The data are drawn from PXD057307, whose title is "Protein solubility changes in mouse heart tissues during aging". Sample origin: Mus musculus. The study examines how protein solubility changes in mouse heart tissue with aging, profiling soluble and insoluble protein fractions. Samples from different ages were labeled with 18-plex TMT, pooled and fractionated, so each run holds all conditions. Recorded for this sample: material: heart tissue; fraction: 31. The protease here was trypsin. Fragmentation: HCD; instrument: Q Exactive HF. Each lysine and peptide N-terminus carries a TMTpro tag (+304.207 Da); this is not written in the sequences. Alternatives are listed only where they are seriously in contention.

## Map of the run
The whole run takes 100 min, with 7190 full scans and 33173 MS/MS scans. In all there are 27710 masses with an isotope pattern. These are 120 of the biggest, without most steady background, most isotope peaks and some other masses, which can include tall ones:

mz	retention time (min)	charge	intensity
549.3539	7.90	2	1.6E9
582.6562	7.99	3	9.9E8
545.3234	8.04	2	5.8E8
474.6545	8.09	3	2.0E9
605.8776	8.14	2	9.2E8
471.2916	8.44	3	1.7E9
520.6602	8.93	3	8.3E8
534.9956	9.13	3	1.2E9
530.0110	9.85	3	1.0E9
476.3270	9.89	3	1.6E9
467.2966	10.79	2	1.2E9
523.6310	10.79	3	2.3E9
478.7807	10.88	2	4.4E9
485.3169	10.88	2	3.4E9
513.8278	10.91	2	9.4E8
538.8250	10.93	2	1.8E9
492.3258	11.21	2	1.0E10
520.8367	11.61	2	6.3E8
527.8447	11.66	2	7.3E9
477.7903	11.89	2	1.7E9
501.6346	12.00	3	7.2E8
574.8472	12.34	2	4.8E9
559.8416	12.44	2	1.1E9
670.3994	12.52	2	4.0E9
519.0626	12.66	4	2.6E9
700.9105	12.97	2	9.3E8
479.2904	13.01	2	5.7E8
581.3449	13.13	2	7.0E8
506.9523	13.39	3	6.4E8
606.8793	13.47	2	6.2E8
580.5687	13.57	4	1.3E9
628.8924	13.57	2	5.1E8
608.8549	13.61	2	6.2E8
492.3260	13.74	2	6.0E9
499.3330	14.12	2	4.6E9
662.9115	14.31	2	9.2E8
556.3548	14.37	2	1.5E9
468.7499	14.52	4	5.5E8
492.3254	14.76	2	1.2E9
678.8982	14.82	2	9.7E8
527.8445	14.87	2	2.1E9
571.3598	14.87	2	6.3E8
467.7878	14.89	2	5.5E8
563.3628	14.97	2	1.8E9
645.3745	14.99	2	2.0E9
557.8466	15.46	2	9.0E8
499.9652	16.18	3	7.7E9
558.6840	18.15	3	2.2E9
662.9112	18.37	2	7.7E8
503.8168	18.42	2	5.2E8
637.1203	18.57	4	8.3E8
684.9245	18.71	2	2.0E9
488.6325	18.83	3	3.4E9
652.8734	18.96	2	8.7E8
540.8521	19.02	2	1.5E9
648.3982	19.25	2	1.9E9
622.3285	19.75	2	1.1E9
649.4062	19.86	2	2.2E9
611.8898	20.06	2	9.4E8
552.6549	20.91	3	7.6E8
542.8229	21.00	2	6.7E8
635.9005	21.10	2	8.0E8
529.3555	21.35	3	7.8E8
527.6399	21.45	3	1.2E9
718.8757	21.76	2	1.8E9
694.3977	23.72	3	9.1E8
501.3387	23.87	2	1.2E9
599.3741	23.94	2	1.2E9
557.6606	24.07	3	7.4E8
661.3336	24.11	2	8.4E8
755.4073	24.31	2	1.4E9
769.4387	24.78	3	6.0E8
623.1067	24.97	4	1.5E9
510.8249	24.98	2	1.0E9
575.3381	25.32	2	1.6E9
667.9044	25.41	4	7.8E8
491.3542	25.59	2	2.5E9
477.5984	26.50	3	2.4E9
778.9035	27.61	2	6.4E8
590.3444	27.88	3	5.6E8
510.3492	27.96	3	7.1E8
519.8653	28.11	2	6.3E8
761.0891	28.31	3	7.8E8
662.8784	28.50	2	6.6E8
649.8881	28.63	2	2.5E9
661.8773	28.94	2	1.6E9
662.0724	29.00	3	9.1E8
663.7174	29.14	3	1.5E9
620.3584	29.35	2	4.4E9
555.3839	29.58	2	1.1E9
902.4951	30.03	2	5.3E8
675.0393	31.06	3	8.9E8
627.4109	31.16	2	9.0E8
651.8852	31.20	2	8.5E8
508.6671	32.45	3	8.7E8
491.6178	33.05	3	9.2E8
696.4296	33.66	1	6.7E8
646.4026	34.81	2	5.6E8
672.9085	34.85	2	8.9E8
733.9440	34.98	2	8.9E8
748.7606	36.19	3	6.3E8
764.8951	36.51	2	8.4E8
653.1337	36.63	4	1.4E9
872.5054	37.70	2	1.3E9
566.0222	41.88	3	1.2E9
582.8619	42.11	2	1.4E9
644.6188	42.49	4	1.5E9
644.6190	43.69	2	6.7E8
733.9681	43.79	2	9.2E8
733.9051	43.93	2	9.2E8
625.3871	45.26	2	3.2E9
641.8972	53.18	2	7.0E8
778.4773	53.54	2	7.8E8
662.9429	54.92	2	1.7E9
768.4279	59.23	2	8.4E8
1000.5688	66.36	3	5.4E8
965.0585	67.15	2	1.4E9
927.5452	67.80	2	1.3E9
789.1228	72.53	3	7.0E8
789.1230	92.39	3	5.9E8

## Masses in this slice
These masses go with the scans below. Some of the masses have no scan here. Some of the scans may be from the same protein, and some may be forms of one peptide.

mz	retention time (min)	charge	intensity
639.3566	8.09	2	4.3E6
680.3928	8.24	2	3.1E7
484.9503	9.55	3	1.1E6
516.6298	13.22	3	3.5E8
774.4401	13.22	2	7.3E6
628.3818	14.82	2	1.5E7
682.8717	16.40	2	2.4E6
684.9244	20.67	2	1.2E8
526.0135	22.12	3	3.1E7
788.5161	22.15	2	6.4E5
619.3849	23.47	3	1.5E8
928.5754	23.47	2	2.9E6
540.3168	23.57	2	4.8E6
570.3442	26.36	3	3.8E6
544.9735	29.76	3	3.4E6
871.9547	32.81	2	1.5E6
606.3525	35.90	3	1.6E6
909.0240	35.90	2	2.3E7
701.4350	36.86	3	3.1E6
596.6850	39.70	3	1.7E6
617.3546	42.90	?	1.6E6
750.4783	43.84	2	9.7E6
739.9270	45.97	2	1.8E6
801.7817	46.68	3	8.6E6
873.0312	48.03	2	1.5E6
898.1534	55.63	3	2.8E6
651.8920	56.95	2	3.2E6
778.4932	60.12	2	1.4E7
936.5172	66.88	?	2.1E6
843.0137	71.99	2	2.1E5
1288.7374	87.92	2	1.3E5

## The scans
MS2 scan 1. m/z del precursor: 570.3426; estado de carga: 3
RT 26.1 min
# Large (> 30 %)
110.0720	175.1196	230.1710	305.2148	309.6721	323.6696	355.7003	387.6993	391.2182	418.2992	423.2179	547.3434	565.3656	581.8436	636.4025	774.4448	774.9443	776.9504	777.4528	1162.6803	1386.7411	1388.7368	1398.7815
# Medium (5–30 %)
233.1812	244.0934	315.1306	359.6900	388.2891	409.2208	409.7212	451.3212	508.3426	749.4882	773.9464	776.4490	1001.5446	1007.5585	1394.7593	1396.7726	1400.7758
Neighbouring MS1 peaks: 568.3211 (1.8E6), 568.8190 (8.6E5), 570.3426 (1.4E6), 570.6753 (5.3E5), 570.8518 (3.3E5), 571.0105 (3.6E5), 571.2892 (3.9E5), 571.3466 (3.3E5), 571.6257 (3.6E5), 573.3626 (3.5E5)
ID: LEPSELKER (probable)
Source protein: Serine/arginine repetitive matrix protein 2 (Srrm2, Q8BTI8)
Peaks accounted for: y_1 (175.1196); tag ion (305.2148); b_1 (418.2992); b_2 (547.3434); y_7++ (581.8436); y_7 (1162.6803)

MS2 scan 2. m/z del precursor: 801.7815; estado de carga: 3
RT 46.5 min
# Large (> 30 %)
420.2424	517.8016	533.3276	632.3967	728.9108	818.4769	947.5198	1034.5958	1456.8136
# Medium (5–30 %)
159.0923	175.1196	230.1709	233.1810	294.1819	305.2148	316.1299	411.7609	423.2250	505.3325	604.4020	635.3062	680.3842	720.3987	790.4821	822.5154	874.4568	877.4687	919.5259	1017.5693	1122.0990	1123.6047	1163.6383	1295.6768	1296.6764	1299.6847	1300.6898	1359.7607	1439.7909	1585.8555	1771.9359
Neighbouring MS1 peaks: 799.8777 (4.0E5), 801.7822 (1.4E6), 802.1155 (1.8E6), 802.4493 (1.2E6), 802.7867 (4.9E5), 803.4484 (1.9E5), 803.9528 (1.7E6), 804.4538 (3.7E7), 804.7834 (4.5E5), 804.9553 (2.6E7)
ID: DIVWEPPVEPDNTKR (secure)
Source protein: Inter alpha-trypsin inhibitor, heavy chain 4 (Itih4, A6X935)
Peaks accounted for: imm. W (159.0923); y_1 (175.1196); internal PPV (294.1819); tag ion (305.2148); internal WE (316.1299); y_4++ (411.7609); b_1 (420.2424); internal EPPV (423.2250); a_2 (505.3325); y_6++ (517.8016); b_2 (533.3276); a_3 (604.4020); b_3 (632.3967); internal PPVEPD (635.3062); y_9++ (680.3842); y_10-NH3++ (720.3987); y_10++ (728.9108); a_4 (790.4821); b_4 (818.4769); y_4 (822.5154); y_12-H2O++ (877.4687); y_5-H2O (919.5259); b_5 (947.5198); y_6-NH3 (1017.5693); y_6 (1034.5958); y_7 (1163.6383); y_9 (1359.7607); y_10-NH3 (1439.7909); y_10 (1456.8136); y_11 (1585.8555); y_12 (1771.9359)

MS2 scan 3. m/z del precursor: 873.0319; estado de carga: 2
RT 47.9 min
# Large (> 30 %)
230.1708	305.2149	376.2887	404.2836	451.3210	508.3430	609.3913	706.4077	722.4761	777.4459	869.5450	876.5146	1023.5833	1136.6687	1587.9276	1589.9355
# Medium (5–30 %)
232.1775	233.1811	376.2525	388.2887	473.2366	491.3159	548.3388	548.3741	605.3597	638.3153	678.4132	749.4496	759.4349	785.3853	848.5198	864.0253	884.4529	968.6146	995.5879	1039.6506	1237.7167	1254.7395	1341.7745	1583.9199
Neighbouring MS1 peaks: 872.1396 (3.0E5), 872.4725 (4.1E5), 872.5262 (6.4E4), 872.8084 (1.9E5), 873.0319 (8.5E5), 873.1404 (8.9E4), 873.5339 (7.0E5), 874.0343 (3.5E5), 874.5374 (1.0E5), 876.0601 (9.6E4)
ID: VSGGTAVFITGK (secure)
Source protein: von Willebrand factor A domain-containing protein 5A (Vwa5a, Q99KC8)
Peaks accounted for: tag ion (305.2149); a_1 (376.2887); b_1 (404.2836); y_1 (451.3210); b_2 (491.3159); y_2 (508.3430); b_3 (548.3388); b_4 (605.3597); y_3 (609.3913); a_5 (678.4132); b_5 (706.4077); y_4 (722.4761); a_6 (749.4496); b_6-H2O (759.4349); b_6 (777.4459); a_7 (848.5198); precursor-H2O++ (864.0253); y_5 (869.5450); b_7 (876.5146); y_6 (968.6146); a_8 (995.5879); b_8 (1023.5833); y_7 (1039.6506); b_9 (1136.6687); b_10 (1237.7167); y_10 (1254.7395); y_11 (1341.7745)

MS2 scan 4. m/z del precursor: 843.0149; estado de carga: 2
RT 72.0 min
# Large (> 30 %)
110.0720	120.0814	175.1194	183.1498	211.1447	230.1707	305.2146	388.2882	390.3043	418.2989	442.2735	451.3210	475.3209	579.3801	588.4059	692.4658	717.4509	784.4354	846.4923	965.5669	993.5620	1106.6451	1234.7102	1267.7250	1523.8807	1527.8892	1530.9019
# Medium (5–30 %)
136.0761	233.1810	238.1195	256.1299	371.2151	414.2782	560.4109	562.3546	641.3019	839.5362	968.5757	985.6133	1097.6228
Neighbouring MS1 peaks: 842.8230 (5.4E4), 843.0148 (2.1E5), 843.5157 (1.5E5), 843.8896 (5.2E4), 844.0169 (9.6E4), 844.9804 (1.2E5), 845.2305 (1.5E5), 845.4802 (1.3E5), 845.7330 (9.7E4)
ID: LGLEEFLQK (secure)
Source protein: Formin-like protein 3 (Fmnl3, Q6ZPF4)
Peaks accounted for: imm. F (120.0814); tag ion (305.2146); a_1 (390.3043); b_1 (418.2989); y_1 (451.3210); b_2 (475.3209); a_3 (560.4109); y_2-NH3 (562.3546); y_2 (579.3801); b_3 (588.4059); y_3 (692.4658); b_4 (717.4509); y_4 (839.5362); b_5 (846.4923); a_6 (965.5669); y_5 (968.5757); b_6 (993.5620); y_6 (1097.6228); b_7 (1106.6451); b_8 (1234.7102); y_8 (1267.7250)

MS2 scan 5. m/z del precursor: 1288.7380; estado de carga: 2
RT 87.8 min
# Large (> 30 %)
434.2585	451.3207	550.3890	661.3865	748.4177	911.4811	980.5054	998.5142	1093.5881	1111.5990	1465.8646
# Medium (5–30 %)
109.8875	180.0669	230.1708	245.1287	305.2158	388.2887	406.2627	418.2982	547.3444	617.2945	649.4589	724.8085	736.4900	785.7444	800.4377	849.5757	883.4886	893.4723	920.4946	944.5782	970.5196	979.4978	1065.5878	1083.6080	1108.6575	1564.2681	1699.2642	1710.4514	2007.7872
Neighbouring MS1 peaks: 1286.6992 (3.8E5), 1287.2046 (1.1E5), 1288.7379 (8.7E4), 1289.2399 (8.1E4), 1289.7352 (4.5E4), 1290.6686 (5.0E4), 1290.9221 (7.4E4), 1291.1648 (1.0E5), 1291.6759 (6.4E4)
ID: ELNSYSIPFLGSDISVVK (secure)
Source protein: Saccharopine dehydrogenase-like oxidoreductase (Sccpdh, Q8R127)
Peaks accounted for: internal PF (245.1287); tag ion (305.2158); a_1 (406.2627); b_1 (434.2585); y_1 (451.3207); b_2 (547.3444); y_2 (550.3890); internal PFLGSD (617.2945); y_3 (649.4589); b_3 (661.3865); y_4 (736.4900); b_4 (748.4177); y_5 (849.5757); a_5 (883.4886); b_5-H2O (893.4723); b_5 (911.4811); a_6 (970.5196); b_6-H2O (980.5054); b_6 (998.5142); a_7 (1083.6080); b_7-H2O (1093.5881); y_8 (1108.6575); b_7 (1111.5990); y_11 (1465.8646)

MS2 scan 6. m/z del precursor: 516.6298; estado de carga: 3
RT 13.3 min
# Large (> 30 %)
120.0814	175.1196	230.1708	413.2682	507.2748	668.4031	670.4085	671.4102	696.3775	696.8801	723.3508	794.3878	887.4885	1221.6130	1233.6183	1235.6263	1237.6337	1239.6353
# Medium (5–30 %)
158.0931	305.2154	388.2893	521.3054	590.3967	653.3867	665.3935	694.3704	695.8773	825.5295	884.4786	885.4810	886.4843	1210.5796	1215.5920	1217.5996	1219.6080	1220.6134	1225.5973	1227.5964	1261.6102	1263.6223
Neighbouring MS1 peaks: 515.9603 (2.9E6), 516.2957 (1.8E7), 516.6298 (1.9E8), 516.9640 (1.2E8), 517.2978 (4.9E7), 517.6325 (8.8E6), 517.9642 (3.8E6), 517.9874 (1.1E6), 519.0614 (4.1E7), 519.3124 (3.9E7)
ID: SDTDAFKR (probable)
Source protein: Carnitine O-palmitoyltransferase 2, mitochondrial (Cpt2, P52825)
Peaks accounted for: imm. F (120.0814); y_1-NH3 (158.0931); y_1 (175.1196); tag ion (305.2154); y_4++ (413.2682); b_2 (507.2748); y_6++ (521.3054); y_2-NH3 (590.3967); b_4 (723.3508); b_5 (794.3878); y_4 (825.5295)

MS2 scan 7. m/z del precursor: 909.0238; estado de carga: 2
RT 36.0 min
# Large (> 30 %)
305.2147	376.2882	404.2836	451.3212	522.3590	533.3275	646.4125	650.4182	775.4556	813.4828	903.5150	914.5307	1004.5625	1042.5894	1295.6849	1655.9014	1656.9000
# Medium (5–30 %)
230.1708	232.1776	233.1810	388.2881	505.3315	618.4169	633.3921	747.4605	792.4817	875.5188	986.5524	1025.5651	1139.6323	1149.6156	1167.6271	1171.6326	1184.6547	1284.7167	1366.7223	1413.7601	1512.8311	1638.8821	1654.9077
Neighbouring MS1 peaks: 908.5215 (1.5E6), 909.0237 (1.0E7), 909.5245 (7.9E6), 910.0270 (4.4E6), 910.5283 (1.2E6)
ID: VELEQTYQAK (secure)
Source protein: Lamin-B2 (Lmnb2, P21619)
Peaks accounted for: tag ion (305.2147); a_1 (376.2882); b_1 (404.2836); y_1 (451.3212); a_2 (505.3315); y_2 (522.3590); b_2 (533.3275); a_3 (618.4169); y_3-NH3 (633.3921); b_3 (646.4125); y_3 (650.4182); a_4 (747.4605); b_4 (775.4556); y_4 (813.4828); a_5 (875.5188); b_5 (903.5150); y_5 (914.5307); b_6-H2O (986.5524); b_6 (1004.5625); y_6-NH3 (1025.5651); y_6 (1042.5894); a_7 (1139.6323); b_7-H2O (1149.6156); b_7 (1167.6271); y_7 (1171.6326); y_8 (1284.7167); b_8 (1295.6849); b_9 (1366.7223); y_9 (1413.7601)

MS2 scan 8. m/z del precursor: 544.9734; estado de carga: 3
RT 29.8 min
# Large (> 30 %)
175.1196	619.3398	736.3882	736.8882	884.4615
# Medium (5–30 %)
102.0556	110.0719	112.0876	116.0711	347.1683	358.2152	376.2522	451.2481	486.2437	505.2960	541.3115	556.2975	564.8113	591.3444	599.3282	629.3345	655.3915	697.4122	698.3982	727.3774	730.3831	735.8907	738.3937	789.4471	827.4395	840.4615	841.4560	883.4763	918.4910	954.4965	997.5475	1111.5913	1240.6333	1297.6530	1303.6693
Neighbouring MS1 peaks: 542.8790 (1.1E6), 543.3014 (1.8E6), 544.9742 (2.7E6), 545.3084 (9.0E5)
ID: AENLGEVLRGDR (secure)
Source protein: Transmembrane 9 superfamily member 4 (Tm9sf4, Q8BH24)
Peaks accounted for: imm. E (102.0556); imm. R-NH3 (112.0876); y_1 (175.1196); y_3 (347.1683); y_6++ (358.2152); b_1 (376.2522); y_8++ (451.2481); y_4-NH3 (486.2437); b_2 (505.2960); y_10-NH3++ (556.2975); y_10++ (564.8113); a_3 (591.3444); y_5-NH3 (599.3282); b_3 (619.3398); y_11++ (629.3345); y_6-H2O (697.4122); y_6-NH3 (698.3982); b_5 (789.4471); y_7-NH3 (827.4395); y_8-H2O (883.4763); y_8-NH3 (884.4615); b_6 (918.4910); y_9-NH3 (997.5475); y_10-NH3 (1111.5913); y_11-NH3 (1240.6333)

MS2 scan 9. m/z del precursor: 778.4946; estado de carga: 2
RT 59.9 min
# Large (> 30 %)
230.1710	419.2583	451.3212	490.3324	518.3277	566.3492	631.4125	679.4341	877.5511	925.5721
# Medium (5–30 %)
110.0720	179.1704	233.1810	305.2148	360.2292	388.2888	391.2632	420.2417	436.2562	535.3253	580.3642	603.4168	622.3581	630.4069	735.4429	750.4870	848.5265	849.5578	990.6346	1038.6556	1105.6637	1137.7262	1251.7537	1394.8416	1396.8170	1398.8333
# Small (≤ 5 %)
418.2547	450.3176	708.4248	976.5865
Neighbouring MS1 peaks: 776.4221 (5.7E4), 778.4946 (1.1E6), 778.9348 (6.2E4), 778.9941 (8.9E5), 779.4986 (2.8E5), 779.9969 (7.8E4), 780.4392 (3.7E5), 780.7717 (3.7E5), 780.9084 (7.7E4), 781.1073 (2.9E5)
ID: NVIFVIDK (secure)
Source protein: Inter alpha-trypsin inhibitor, heavy chain 4 (Itih4, A6X935)
Peaks accounted for: tag ion (305.2148); internal VIF (360.2292); a_1 (391.2632); b_1 (419.2583); y_1 (451.3212); a_2 (490.3324); b_2 (518.3277); y_2 (566.3492); a_3 (603.4168); b_3 (631.4125); y_3 (679.4341); a_5 (849.5578); b_5 (877.5511); y_5 (925.5721); b_6 (990.6346); y_6 (1038.6556); b_7 (1105.6637); y_7 (1137.7262)
Further peaks fit a co-eluting peptide: MVSLLQEK (2+, m/z 778.47): b_2 (535.3253); y_2 (580.3642); b_3 (622.3581); y_3 (708.4248); b_4 (735.4429); b_5 (848.5265); b_6 (976.5865)

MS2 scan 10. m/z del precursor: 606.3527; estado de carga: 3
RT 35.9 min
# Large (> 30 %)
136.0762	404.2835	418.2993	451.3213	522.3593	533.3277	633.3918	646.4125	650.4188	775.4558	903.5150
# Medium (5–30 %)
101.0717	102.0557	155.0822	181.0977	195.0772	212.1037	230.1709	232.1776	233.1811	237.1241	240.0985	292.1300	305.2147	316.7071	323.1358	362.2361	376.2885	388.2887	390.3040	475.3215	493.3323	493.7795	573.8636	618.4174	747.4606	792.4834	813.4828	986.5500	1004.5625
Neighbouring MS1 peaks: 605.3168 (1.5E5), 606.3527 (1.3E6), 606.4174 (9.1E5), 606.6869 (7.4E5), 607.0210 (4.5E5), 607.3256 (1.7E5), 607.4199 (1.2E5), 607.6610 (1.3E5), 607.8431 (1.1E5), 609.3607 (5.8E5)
The same neutral mass as scan 7, in a different charge state and at about the same time. Shared peaks include that scan's b_3, b_4, b_5, b_6, y_1, y_2, y_3 and y_4.
ID: VELEQTYQAK (secure)
Source protein: Lamin-B2 (Lmnb2, P21619)
Peaks accounted for: imm. Q (101.0717); imm. E (102.0557); imm. Y (136.0762); internal YQ (292.1300); tag ion (305.2147); a_1 (376.2885); b_1 (404.2835); y_1 (451.3213); y_2 (522.3593); b_2 (533.3277); a_3 (618.4174); y_3-NH3 (633.3918); b_3 (646.4125); y_3 (650.4188); a_4 (747.4606); b_4 (775.4558); y_4 (813.4828); b_5 (903.5150); b_6-H2O (986.5500); b_6 (1004.5625)

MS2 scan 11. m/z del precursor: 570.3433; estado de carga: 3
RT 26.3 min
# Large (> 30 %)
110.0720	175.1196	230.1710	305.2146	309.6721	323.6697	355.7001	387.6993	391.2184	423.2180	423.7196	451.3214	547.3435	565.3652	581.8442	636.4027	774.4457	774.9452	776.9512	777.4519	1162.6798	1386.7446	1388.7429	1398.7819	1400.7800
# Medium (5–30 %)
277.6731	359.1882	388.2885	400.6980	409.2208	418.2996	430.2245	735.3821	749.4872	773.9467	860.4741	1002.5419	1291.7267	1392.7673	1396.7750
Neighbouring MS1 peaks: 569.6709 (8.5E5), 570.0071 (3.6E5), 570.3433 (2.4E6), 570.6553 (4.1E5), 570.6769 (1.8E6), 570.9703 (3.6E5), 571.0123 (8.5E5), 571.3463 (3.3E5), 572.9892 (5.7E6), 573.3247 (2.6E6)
Same precursor as scan 1 and at about the same time. The peaks in common include that scan's b_1, b_2, y_1, y_7 and y_7++.
ID: LEPSELKER (secure)
Source protein: Serine/arginine repetitive matrix protein 2 (Srrm2, Q8BTI8)
Peaks accounted for: y_1 (175.1196); tag ion (305.2146); b_1 (418.2996); b_2 (547.3435); y_7++ (581.8442); b_5 (860.4741); y_7 (1162.6798); y_8 (1291.7267)

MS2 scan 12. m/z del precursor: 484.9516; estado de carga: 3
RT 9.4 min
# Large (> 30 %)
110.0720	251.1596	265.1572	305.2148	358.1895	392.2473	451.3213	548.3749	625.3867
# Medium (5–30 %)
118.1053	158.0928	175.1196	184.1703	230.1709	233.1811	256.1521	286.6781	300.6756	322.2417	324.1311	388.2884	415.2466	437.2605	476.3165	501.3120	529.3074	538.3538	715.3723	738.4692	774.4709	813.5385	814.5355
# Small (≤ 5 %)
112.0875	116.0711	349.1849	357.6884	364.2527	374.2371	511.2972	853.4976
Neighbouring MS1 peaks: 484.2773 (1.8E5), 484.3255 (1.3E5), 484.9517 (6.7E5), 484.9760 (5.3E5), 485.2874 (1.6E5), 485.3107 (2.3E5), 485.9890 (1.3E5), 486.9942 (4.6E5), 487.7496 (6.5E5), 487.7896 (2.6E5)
ID: SHADLSSK (secure)
Source protein: DNA polymerase lambda (Poll, Q9QXE2)
Peaks accounted for: imm. H (110.0720); b_2-H2O++ (256.1521); b_2++ (265.1572); b_3++ (300.6756); tag ion (305.2148); internal HAD (324.1311); b_4-H2O++ (349.1849); b_4++ (358.1895); a_1 (364.2527); b_1 (392.2473); y_1 (451.3213); a_2 (501.3120); b_2-H2O (511.2972); b_2 (529.3074); y_2 (538.3538); y_3 (625.3867); b_4 (715.3723); y_4 (738.4692); y_5 (853.4976)

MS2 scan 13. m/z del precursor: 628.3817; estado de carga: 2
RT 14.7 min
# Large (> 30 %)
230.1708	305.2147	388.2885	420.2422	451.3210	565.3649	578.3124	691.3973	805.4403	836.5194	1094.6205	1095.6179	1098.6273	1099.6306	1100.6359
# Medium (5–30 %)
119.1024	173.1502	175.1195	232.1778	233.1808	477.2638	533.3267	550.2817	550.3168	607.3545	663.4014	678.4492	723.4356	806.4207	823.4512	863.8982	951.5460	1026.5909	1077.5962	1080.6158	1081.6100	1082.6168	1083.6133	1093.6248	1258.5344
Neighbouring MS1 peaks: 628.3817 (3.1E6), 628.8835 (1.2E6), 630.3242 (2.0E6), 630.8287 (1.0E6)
ID: VESGGAK (favoured)
Source protein: Protein CASC3 (Casc3, Q8K3W3), if the peptide is right
Peaks accounted for: tag ion (305.2147); y_1 (451.3210); b_2 (533.3267); y_5 (723.4356); b_6 (805.4403)

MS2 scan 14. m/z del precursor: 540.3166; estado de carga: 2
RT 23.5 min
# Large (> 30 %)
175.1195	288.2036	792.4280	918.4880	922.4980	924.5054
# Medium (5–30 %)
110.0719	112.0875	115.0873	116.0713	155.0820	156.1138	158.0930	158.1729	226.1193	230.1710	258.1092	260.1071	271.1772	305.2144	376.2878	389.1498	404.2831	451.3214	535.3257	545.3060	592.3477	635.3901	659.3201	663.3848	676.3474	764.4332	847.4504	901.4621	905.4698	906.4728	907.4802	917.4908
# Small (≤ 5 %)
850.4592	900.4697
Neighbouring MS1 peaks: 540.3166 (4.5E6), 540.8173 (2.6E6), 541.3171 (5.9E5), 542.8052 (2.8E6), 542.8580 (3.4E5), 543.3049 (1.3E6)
ID: VMGAELR (favoured) or VMGAEIR (outside chance)
Mass alone cannot separate the I and L versions.
Source protein: Myosin light chain 3 (Myl3, P09542) (or a close relative)
Peaks accounted for, taking the likeliest candidate: imm. R-NH3 (112.0875); y_1-NH3 (158.0930); y_1 (175.1195); internal GAE (258.1092); internal MGA (260.1071); y_2-NH3 (271.1772); y_2 (288.2036); tag ion (305.2144); a_1 (376.2878); internal MGAE (389.1498); b_1 (404.2831); b_2 (535.3257); y_5 (545.3060); b_3 (592.3477); a_4 (635.3901); y_6-NH3 (659.3201); b_4 (663.3848); y_6 (676.3474); a_5 (764.4332); b_5 (792.4280)

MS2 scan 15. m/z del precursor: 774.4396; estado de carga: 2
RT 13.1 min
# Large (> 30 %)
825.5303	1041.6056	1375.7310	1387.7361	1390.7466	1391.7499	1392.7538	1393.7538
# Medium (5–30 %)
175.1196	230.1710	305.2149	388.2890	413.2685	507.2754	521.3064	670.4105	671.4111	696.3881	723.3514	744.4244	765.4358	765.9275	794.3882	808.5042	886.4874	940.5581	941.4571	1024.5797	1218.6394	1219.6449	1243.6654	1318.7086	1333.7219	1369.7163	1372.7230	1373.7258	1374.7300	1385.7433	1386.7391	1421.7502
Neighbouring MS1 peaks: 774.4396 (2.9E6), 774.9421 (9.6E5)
Same neutral mass as scan 6, in a different charge state and at about the same time. Recurring here: scan 6's b_2, b_4, b_5, y_1, y_4, y_4++ and y_6++.
ID: SDTDAFKR (secure)
Source protein: Carnitine O-palmitoyltransferase 2, mitochondrial (Cpt2, P52825)
Peaks accounted for: y_1 (175.1196); tag ion (305.2149); y_4++ (413.2685); b_2 (507.2754); y_6++ (521.3064); b_4 (723.3514); precursor-H2O++ (765.4358); precursor-NH3++ (765.9275); b_5 (794.3882); y_4-NH3 (808.5042); y_4 (825.5303); y_5 (940.5581); b_6 (941.4571); y_6-NH3 (1024.5797); y_6 (1041.6056)

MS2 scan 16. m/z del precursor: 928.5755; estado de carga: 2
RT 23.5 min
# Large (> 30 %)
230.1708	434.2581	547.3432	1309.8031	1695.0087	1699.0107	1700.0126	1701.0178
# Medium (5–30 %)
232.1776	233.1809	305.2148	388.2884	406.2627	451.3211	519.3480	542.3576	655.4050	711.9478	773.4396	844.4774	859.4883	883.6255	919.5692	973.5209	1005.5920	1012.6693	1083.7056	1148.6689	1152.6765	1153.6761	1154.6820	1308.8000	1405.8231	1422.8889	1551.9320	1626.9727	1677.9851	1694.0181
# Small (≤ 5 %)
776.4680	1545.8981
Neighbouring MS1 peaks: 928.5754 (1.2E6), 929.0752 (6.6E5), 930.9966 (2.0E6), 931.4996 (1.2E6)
ID: ELPEAEKK (secure)
Source protein: Transcription factor A, mitochondrial (Tfam, P40630)
Peaks accounted for: tag ion (305.2148); a_1 (406.2627); b_1 (434.2581); y_1 (451.3211); a_2 (519.3480); y_4++ (542.3576); b_2 (547.3432); y_6++ (655.4050); y_7++ (711.9478); b_4 (773.4396); b_5 (844.4774); internal PEAEK (859.4883); y_2 (883.6255); precursor-H2O++ (919.5692); b_6 (973.5209); y_3 (1012.6693); y_4 (1083.7056); y_6 (1309.8031); b_7 (1405.8231); y_7 (1422.8889)

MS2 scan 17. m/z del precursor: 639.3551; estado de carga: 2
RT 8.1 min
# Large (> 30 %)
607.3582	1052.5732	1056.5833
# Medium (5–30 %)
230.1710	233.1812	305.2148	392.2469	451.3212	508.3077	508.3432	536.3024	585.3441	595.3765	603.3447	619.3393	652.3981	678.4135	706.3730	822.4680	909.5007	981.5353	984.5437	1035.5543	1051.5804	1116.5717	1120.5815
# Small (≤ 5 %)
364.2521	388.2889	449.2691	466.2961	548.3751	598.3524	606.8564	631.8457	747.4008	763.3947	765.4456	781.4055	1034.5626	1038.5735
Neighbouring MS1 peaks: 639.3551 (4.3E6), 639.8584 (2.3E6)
ID: SGSM(ox)SGK (probable)
Source protein: Inter alpha-trypsin inhibitor, heavy chain 4 (Itih4, A6X935)
Peaks accounted for: tag ion (305.2148); a_1 (364.2521); b_1 (392.2469); b_2 (449.2691); y_1 (451.3212); a_3 (508.3077); y_2 (508.3432); b_3 (536.3024); y_3 (595.3765); precursor-CH4SO++ (607.3582); b_4-CH4SO (619.3393); y_4-CH4SO (678.4135); b_5-CH4SO (706.3730); b_6-CH4SO (763.3947); y_5-CH4SO (765.4456); y_6-CH4SO (822.4680)

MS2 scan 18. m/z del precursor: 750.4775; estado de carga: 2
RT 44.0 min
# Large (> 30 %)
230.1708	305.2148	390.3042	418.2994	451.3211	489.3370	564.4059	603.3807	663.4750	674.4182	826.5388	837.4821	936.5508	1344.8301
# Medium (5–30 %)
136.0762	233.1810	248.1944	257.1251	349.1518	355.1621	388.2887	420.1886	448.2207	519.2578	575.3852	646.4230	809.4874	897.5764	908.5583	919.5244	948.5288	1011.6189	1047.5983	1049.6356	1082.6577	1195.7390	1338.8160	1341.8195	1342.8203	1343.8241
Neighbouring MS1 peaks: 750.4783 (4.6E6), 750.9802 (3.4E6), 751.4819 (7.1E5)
ID: IANAYVIK (secure)
Source protein: Regulator of microtubule dynamics protein 1 (Rmdn1, Q9DCV4)
Peaks accounted for: imm. Y (136.0762); internal ANA (257.1251); tag ion (305.2148); internal NAY (349.1518); a_1 (390.3042); b_1 (418.2994); internal ANAY (420.1886); internal NAYV (448.2207); y_1 (451.3211); b_2 (489.3370); y_2 (564.4059); a_3 (575.3852); b_3 (603.3807); a_4 (646.4230); y_3 (663.4750); b_4 (674.4182); a_5 (809.4874); y_4 (826.5388); b_5 (837.4821); y_5 (897.5764); a_6 (908.5583); b_6-NH3 (919.5244); b_6 (936.5508); y_6 (1011.6189); b_7 (1049.6356); y_7 (1082.6577)

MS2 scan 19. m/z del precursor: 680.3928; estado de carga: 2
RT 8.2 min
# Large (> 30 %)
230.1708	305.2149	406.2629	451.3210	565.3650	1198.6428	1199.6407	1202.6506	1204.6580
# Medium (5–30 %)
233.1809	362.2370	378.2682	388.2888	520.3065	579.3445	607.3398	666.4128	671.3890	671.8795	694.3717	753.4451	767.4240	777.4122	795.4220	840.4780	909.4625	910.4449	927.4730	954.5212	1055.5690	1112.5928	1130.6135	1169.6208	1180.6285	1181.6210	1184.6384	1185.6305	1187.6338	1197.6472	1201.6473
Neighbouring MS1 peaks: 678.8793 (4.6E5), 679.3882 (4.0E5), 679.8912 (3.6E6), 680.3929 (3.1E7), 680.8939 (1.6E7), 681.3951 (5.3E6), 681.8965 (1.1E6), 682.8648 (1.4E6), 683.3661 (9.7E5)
ID: TNSSTNK (secure)
Source protein: von Willebrand factor A domain-containing protein 5A (Vwa5a, Q99KC8)
Peaks accounted for: tag ion (305.2149); a_1 (378.2682); b_1 (406.2629); y_1 (451.3210); b_2 (520.3065); y_2 (565.3650); a_3 (579.3445); b_3 (607.3398); y_3 (666.4128); precursor-H2O++ (671.3890); precursor-NH3++ (671.8795); b_4 (694.3717); y_4 (753.4451); a_5 (767.4240); b_5-H2O (777.4122); b_5 (795.4220); y_5 (840.4780); b_6 (909.4625); y_6 (954.5212)

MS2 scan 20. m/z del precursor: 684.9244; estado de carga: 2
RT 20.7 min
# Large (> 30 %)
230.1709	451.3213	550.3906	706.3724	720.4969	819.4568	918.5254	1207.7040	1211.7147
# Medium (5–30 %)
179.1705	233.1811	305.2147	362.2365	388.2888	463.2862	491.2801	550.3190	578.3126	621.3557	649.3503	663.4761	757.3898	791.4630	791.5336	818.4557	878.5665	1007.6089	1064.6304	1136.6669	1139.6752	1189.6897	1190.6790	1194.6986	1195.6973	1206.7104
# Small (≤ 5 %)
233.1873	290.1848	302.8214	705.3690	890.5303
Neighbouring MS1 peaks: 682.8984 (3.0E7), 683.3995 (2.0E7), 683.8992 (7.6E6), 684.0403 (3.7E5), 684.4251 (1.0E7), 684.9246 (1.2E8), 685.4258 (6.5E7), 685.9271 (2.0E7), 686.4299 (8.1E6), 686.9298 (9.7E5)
ID: GESAGIVK (secure)
Source protein: Inter alpha-trypsin inhibitor, heavy chain 4 (Itih4, A6X935)
Peaks accounted for: tag ion (305.2147); b_1 (362.2365); y_1 (451.3213); a_2 (463.2862); b_2 (491.2801); a_3 (550.3190); y_2 (550.3906); b_3 (578.3126); a_4 (621.3557); b_4 (649.3503); y_3 (663.4761); b_5 (706.3724); y_4 (720.4969); a_6 (791.4630); y_5 (791.5336); b_6 (819.4568); y_6 (878.5665); a_7 (890.5303); b_7 (918.5254); y_7 (1007.6089)

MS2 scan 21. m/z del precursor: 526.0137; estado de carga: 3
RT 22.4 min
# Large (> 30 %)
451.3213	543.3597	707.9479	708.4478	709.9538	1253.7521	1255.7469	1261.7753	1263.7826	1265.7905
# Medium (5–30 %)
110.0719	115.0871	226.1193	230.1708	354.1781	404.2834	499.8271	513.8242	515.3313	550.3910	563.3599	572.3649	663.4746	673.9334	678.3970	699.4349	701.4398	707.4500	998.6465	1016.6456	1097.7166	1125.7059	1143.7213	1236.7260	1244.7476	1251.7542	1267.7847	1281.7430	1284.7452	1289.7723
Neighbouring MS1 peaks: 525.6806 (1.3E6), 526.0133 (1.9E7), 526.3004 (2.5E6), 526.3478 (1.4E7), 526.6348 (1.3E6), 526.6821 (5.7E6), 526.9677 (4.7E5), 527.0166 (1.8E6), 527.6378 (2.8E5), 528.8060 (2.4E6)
ID: VRPQQLVK (secure)
Source protein: Inter alpha-trypsin inhibitor, heavy chain 4 (Itih4, A6X935)
Peaks accounted for: b_1 (404.2834); y_1 (451.3213); b_6++ (513.8242); b_2-NH3 (543.3597); y_2 (550.3910); b_7++ (563.3599); y_3 (663.4746); y_6 (1016.6456); a_7 (1097.7166); b_7 (1125.7059)

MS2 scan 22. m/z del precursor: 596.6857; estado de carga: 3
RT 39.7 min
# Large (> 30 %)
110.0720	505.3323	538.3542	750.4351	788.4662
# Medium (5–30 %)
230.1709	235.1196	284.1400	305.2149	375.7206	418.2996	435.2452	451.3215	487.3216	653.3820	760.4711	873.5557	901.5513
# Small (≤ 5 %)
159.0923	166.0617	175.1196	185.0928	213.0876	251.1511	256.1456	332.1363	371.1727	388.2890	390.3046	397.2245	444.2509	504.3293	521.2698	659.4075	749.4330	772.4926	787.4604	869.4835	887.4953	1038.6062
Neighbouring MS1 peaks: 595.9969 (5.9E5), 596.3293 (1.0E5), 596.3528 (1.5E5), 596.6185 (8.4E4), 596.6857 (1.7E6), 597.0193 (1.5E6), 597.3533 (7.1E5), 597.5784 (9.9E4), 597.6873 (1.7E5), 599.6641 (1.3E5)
ID: LSPWIHPDSK (secure)
Source protein: Protein arginine N-methyltransferase 5 (Prmt5, Q8CIG8)
Peaks accounted for: imm. H (110.0720); imm. W (159.0923); internal SP (185.0928); internal PD (213.0876); internal HP (235.1196); internal IH (251.1511); internal PW-CO (256.1456); internal PW (284.1400); tag ion (305.2149); internal SPW (371.1727); y_4++ (375.7206); a_1 (390.3046); internal PWI (397.2245); b_1 (418.2996); y_5-H2O++ (435.2452); y_5++ (444.2509); y_1 (451.3215); b_2-H2O (487.3216); b_2 (505.3323); y_2 (538.3542); y_3 (653.3820); y_4 (750.4351); a_4 (760.4711); b_4 (788.4662); y_5-H2O (869.4835); a_5 (873.5557); y_5 (887.4953); b_5 (901.5513); b_6 (1038.6062)

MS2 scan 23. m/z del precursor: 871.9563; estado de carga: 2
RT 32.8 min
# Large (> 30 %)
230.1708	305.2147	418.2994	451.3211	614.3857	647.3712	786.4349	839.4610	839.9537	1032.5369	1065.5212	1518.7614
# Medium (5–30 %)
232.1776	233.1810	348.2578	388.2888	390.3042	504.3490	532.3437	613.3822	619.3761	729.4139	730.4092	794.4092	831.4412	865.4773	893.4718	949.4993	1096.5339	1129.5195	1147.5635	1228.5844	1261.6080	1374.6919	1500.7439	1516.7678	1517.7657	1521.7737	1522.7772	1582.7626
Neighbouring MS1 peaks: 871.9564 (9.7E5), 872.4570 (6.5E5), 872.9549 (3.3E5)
ID: LNDM(ox)YGDYK (secure)
Source protein: Monocarboxylate transporter 1 (Slc16a1, P53986)
Peaks accounted for: tag ion (305.2147); a_1 (390.3042); b_1 (418.2994); y_1 (451.3211); a_2 (504.3490); b_2 (532.3437); y_2 (614.3857); a_3 (619.3761); b_3 (647.3712); y_3 (729.4139); b_4-CH4SO (730.4092); y_4 (786.4349); b_4 (794.4092); precursor-CH4SO++ (839.9537); b_5-CH4SO (893.4718); y_5 (949.4993); y_6-CH4SO (1032.5369); b_7-CH4SO (1065.5212); y_6 (1096.5339); b_7 (1129.5195); y_7-CH4SO (1147.5635); b_8-CH4SO (1228.5844); y_8-CH4SO (1261.6080)

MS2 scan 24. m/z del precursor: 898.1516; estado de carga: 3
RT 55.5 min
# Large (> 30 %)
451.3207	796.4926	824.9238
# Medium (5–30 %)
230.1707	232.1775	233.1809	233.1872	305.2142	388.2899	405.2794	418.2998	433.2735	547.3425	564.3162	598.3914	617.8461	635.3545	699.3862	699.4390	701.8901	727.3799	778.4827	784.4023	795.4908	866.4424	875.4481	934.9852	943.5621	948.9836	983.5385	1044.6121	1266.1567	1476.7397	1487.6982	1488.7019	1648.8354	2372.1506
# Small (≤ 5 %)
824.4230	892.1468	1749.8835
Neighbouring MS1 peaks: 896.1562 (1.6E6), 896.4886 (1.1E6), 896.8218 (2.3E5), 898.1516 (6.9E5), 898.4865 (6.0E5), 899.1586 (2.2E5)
ID: QMYGKGEMDTFPTFK (secure)
Source protein: ATP synthase peripheral stalk subunit F6, mitochondrial (Atp5pf, P97450)
Peaks accounted for: tag ion (305.2142); a_1 (405.2794); b_1 (433.2735); y_1 (451.3207); b_2 (564.3162); y_2 (598.3914); a_3 (699.3862); y_3 (699.4390); b_7++ (701.8901); b_3 (727.3799); y_4-H2O (778.4827); b_4 (784.4023); y_4 (796.4926); b_9++ (824.9238); b_10-H2O++ (866.4424); b_10++ (875.4481); precursor-H2O+++ (892.1468); y_5 (943.5621); b_11++ (948.9836); y_12++ (983.5385); y_6 (1044.6121); y_10 (1476.7397); b_9 (1648.8354); b_10 (1749.8835)

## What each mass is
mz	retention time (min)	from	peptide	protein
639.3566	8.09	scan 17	SGSM(ox)SGK	Itih4
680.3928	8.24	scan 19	TNSSTNK	Vwa5a
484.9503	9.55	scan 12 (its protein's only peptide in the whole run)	SHADLSSK	Poll (rests on one peptide)
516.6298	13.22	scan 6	SDTDAFKR	Cpt2
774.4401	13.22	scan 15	SDTDAFKR	Cpt2
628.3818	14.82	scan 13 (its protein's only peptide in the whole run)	VESGGAK (uncertain)	Casc3, if the peptide is right (rests on one peptide)
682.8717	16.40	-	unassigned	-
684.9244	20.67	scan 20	GESAGIVK	Itih4
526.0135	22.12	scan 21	VRPQQLVK	Itih4
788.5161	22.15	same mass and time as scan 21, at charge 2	VRPQQLVK	Itih4
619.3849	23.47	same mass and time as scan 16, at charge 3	ELPEAEKK	Tfam
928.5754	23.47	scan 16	ELPEAEKK	Tfam
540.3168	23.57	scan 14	VMGAELR (I or L uncertain)	Myl3 (or a close relative)
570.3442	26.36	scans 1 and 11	LEPSELKER	Srrm2
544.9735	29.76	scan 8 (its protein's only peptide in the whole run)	AENLGEVLRGDR	Tm9sf4 (rests on one peptide)
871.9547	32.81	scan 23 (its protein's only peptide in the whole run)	LNDM(ox)YGDYK	Slc16a1 (rests on one peptide)
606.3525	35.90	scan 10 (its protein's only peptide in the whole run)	VELEQTYQAK	Lmnb2 (rests on one peptide)
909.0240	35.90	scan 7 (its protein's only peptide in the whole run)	VELEQTYQAK	Lmnb2 (rests on one peptide)
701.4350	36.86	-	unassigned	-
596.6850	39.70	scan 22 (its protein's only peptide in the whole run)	LSPWIHPDSK	Prmt5 (rests on one peptide)
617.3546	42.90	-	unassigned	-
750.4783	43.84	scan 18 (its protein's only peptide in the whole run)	IANAYVIK	Rmdn1 (rests on one peptide)
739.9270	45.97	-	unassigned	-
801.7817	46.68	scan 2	DIVWEPPVEPDNTKR	Itih4
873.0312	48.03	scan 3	VSGGTAVFITGK	Vwa5a
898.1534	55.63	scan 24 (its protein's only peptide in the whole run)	QMYGKGEMDTFPTFK	Atp5pf (rests on one peptide)
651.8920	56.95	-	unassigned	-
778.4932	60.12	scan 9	NVIFVIDK	Itih4
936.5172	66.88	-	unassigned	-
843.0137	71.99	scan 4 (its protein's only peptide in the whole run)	LGLEEFLQK	Fmnl3 (rests on one peptide)
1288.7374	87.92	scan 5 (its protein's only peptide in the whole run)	ELNSYSIPFLGSDISVVK	Sccpdh (rests on one peptide)

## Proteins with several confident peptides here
- Scans 2, 9, 17, 20 and 21: 5 peptides of Inter alpha-trypsin inhibitor, heavy chain 4 (Itih4, A6X935). These scans cover residues 112-119, 163-170, 274-288 and 893-907 of its 942 residues.
- Scans 3 and 19: 2 peptides of von Willebrand factor A domain-containing protein 5A (Vwa5a, Q99KC8). These scans cover residues 436-447 and 667-673 of its 793 residues.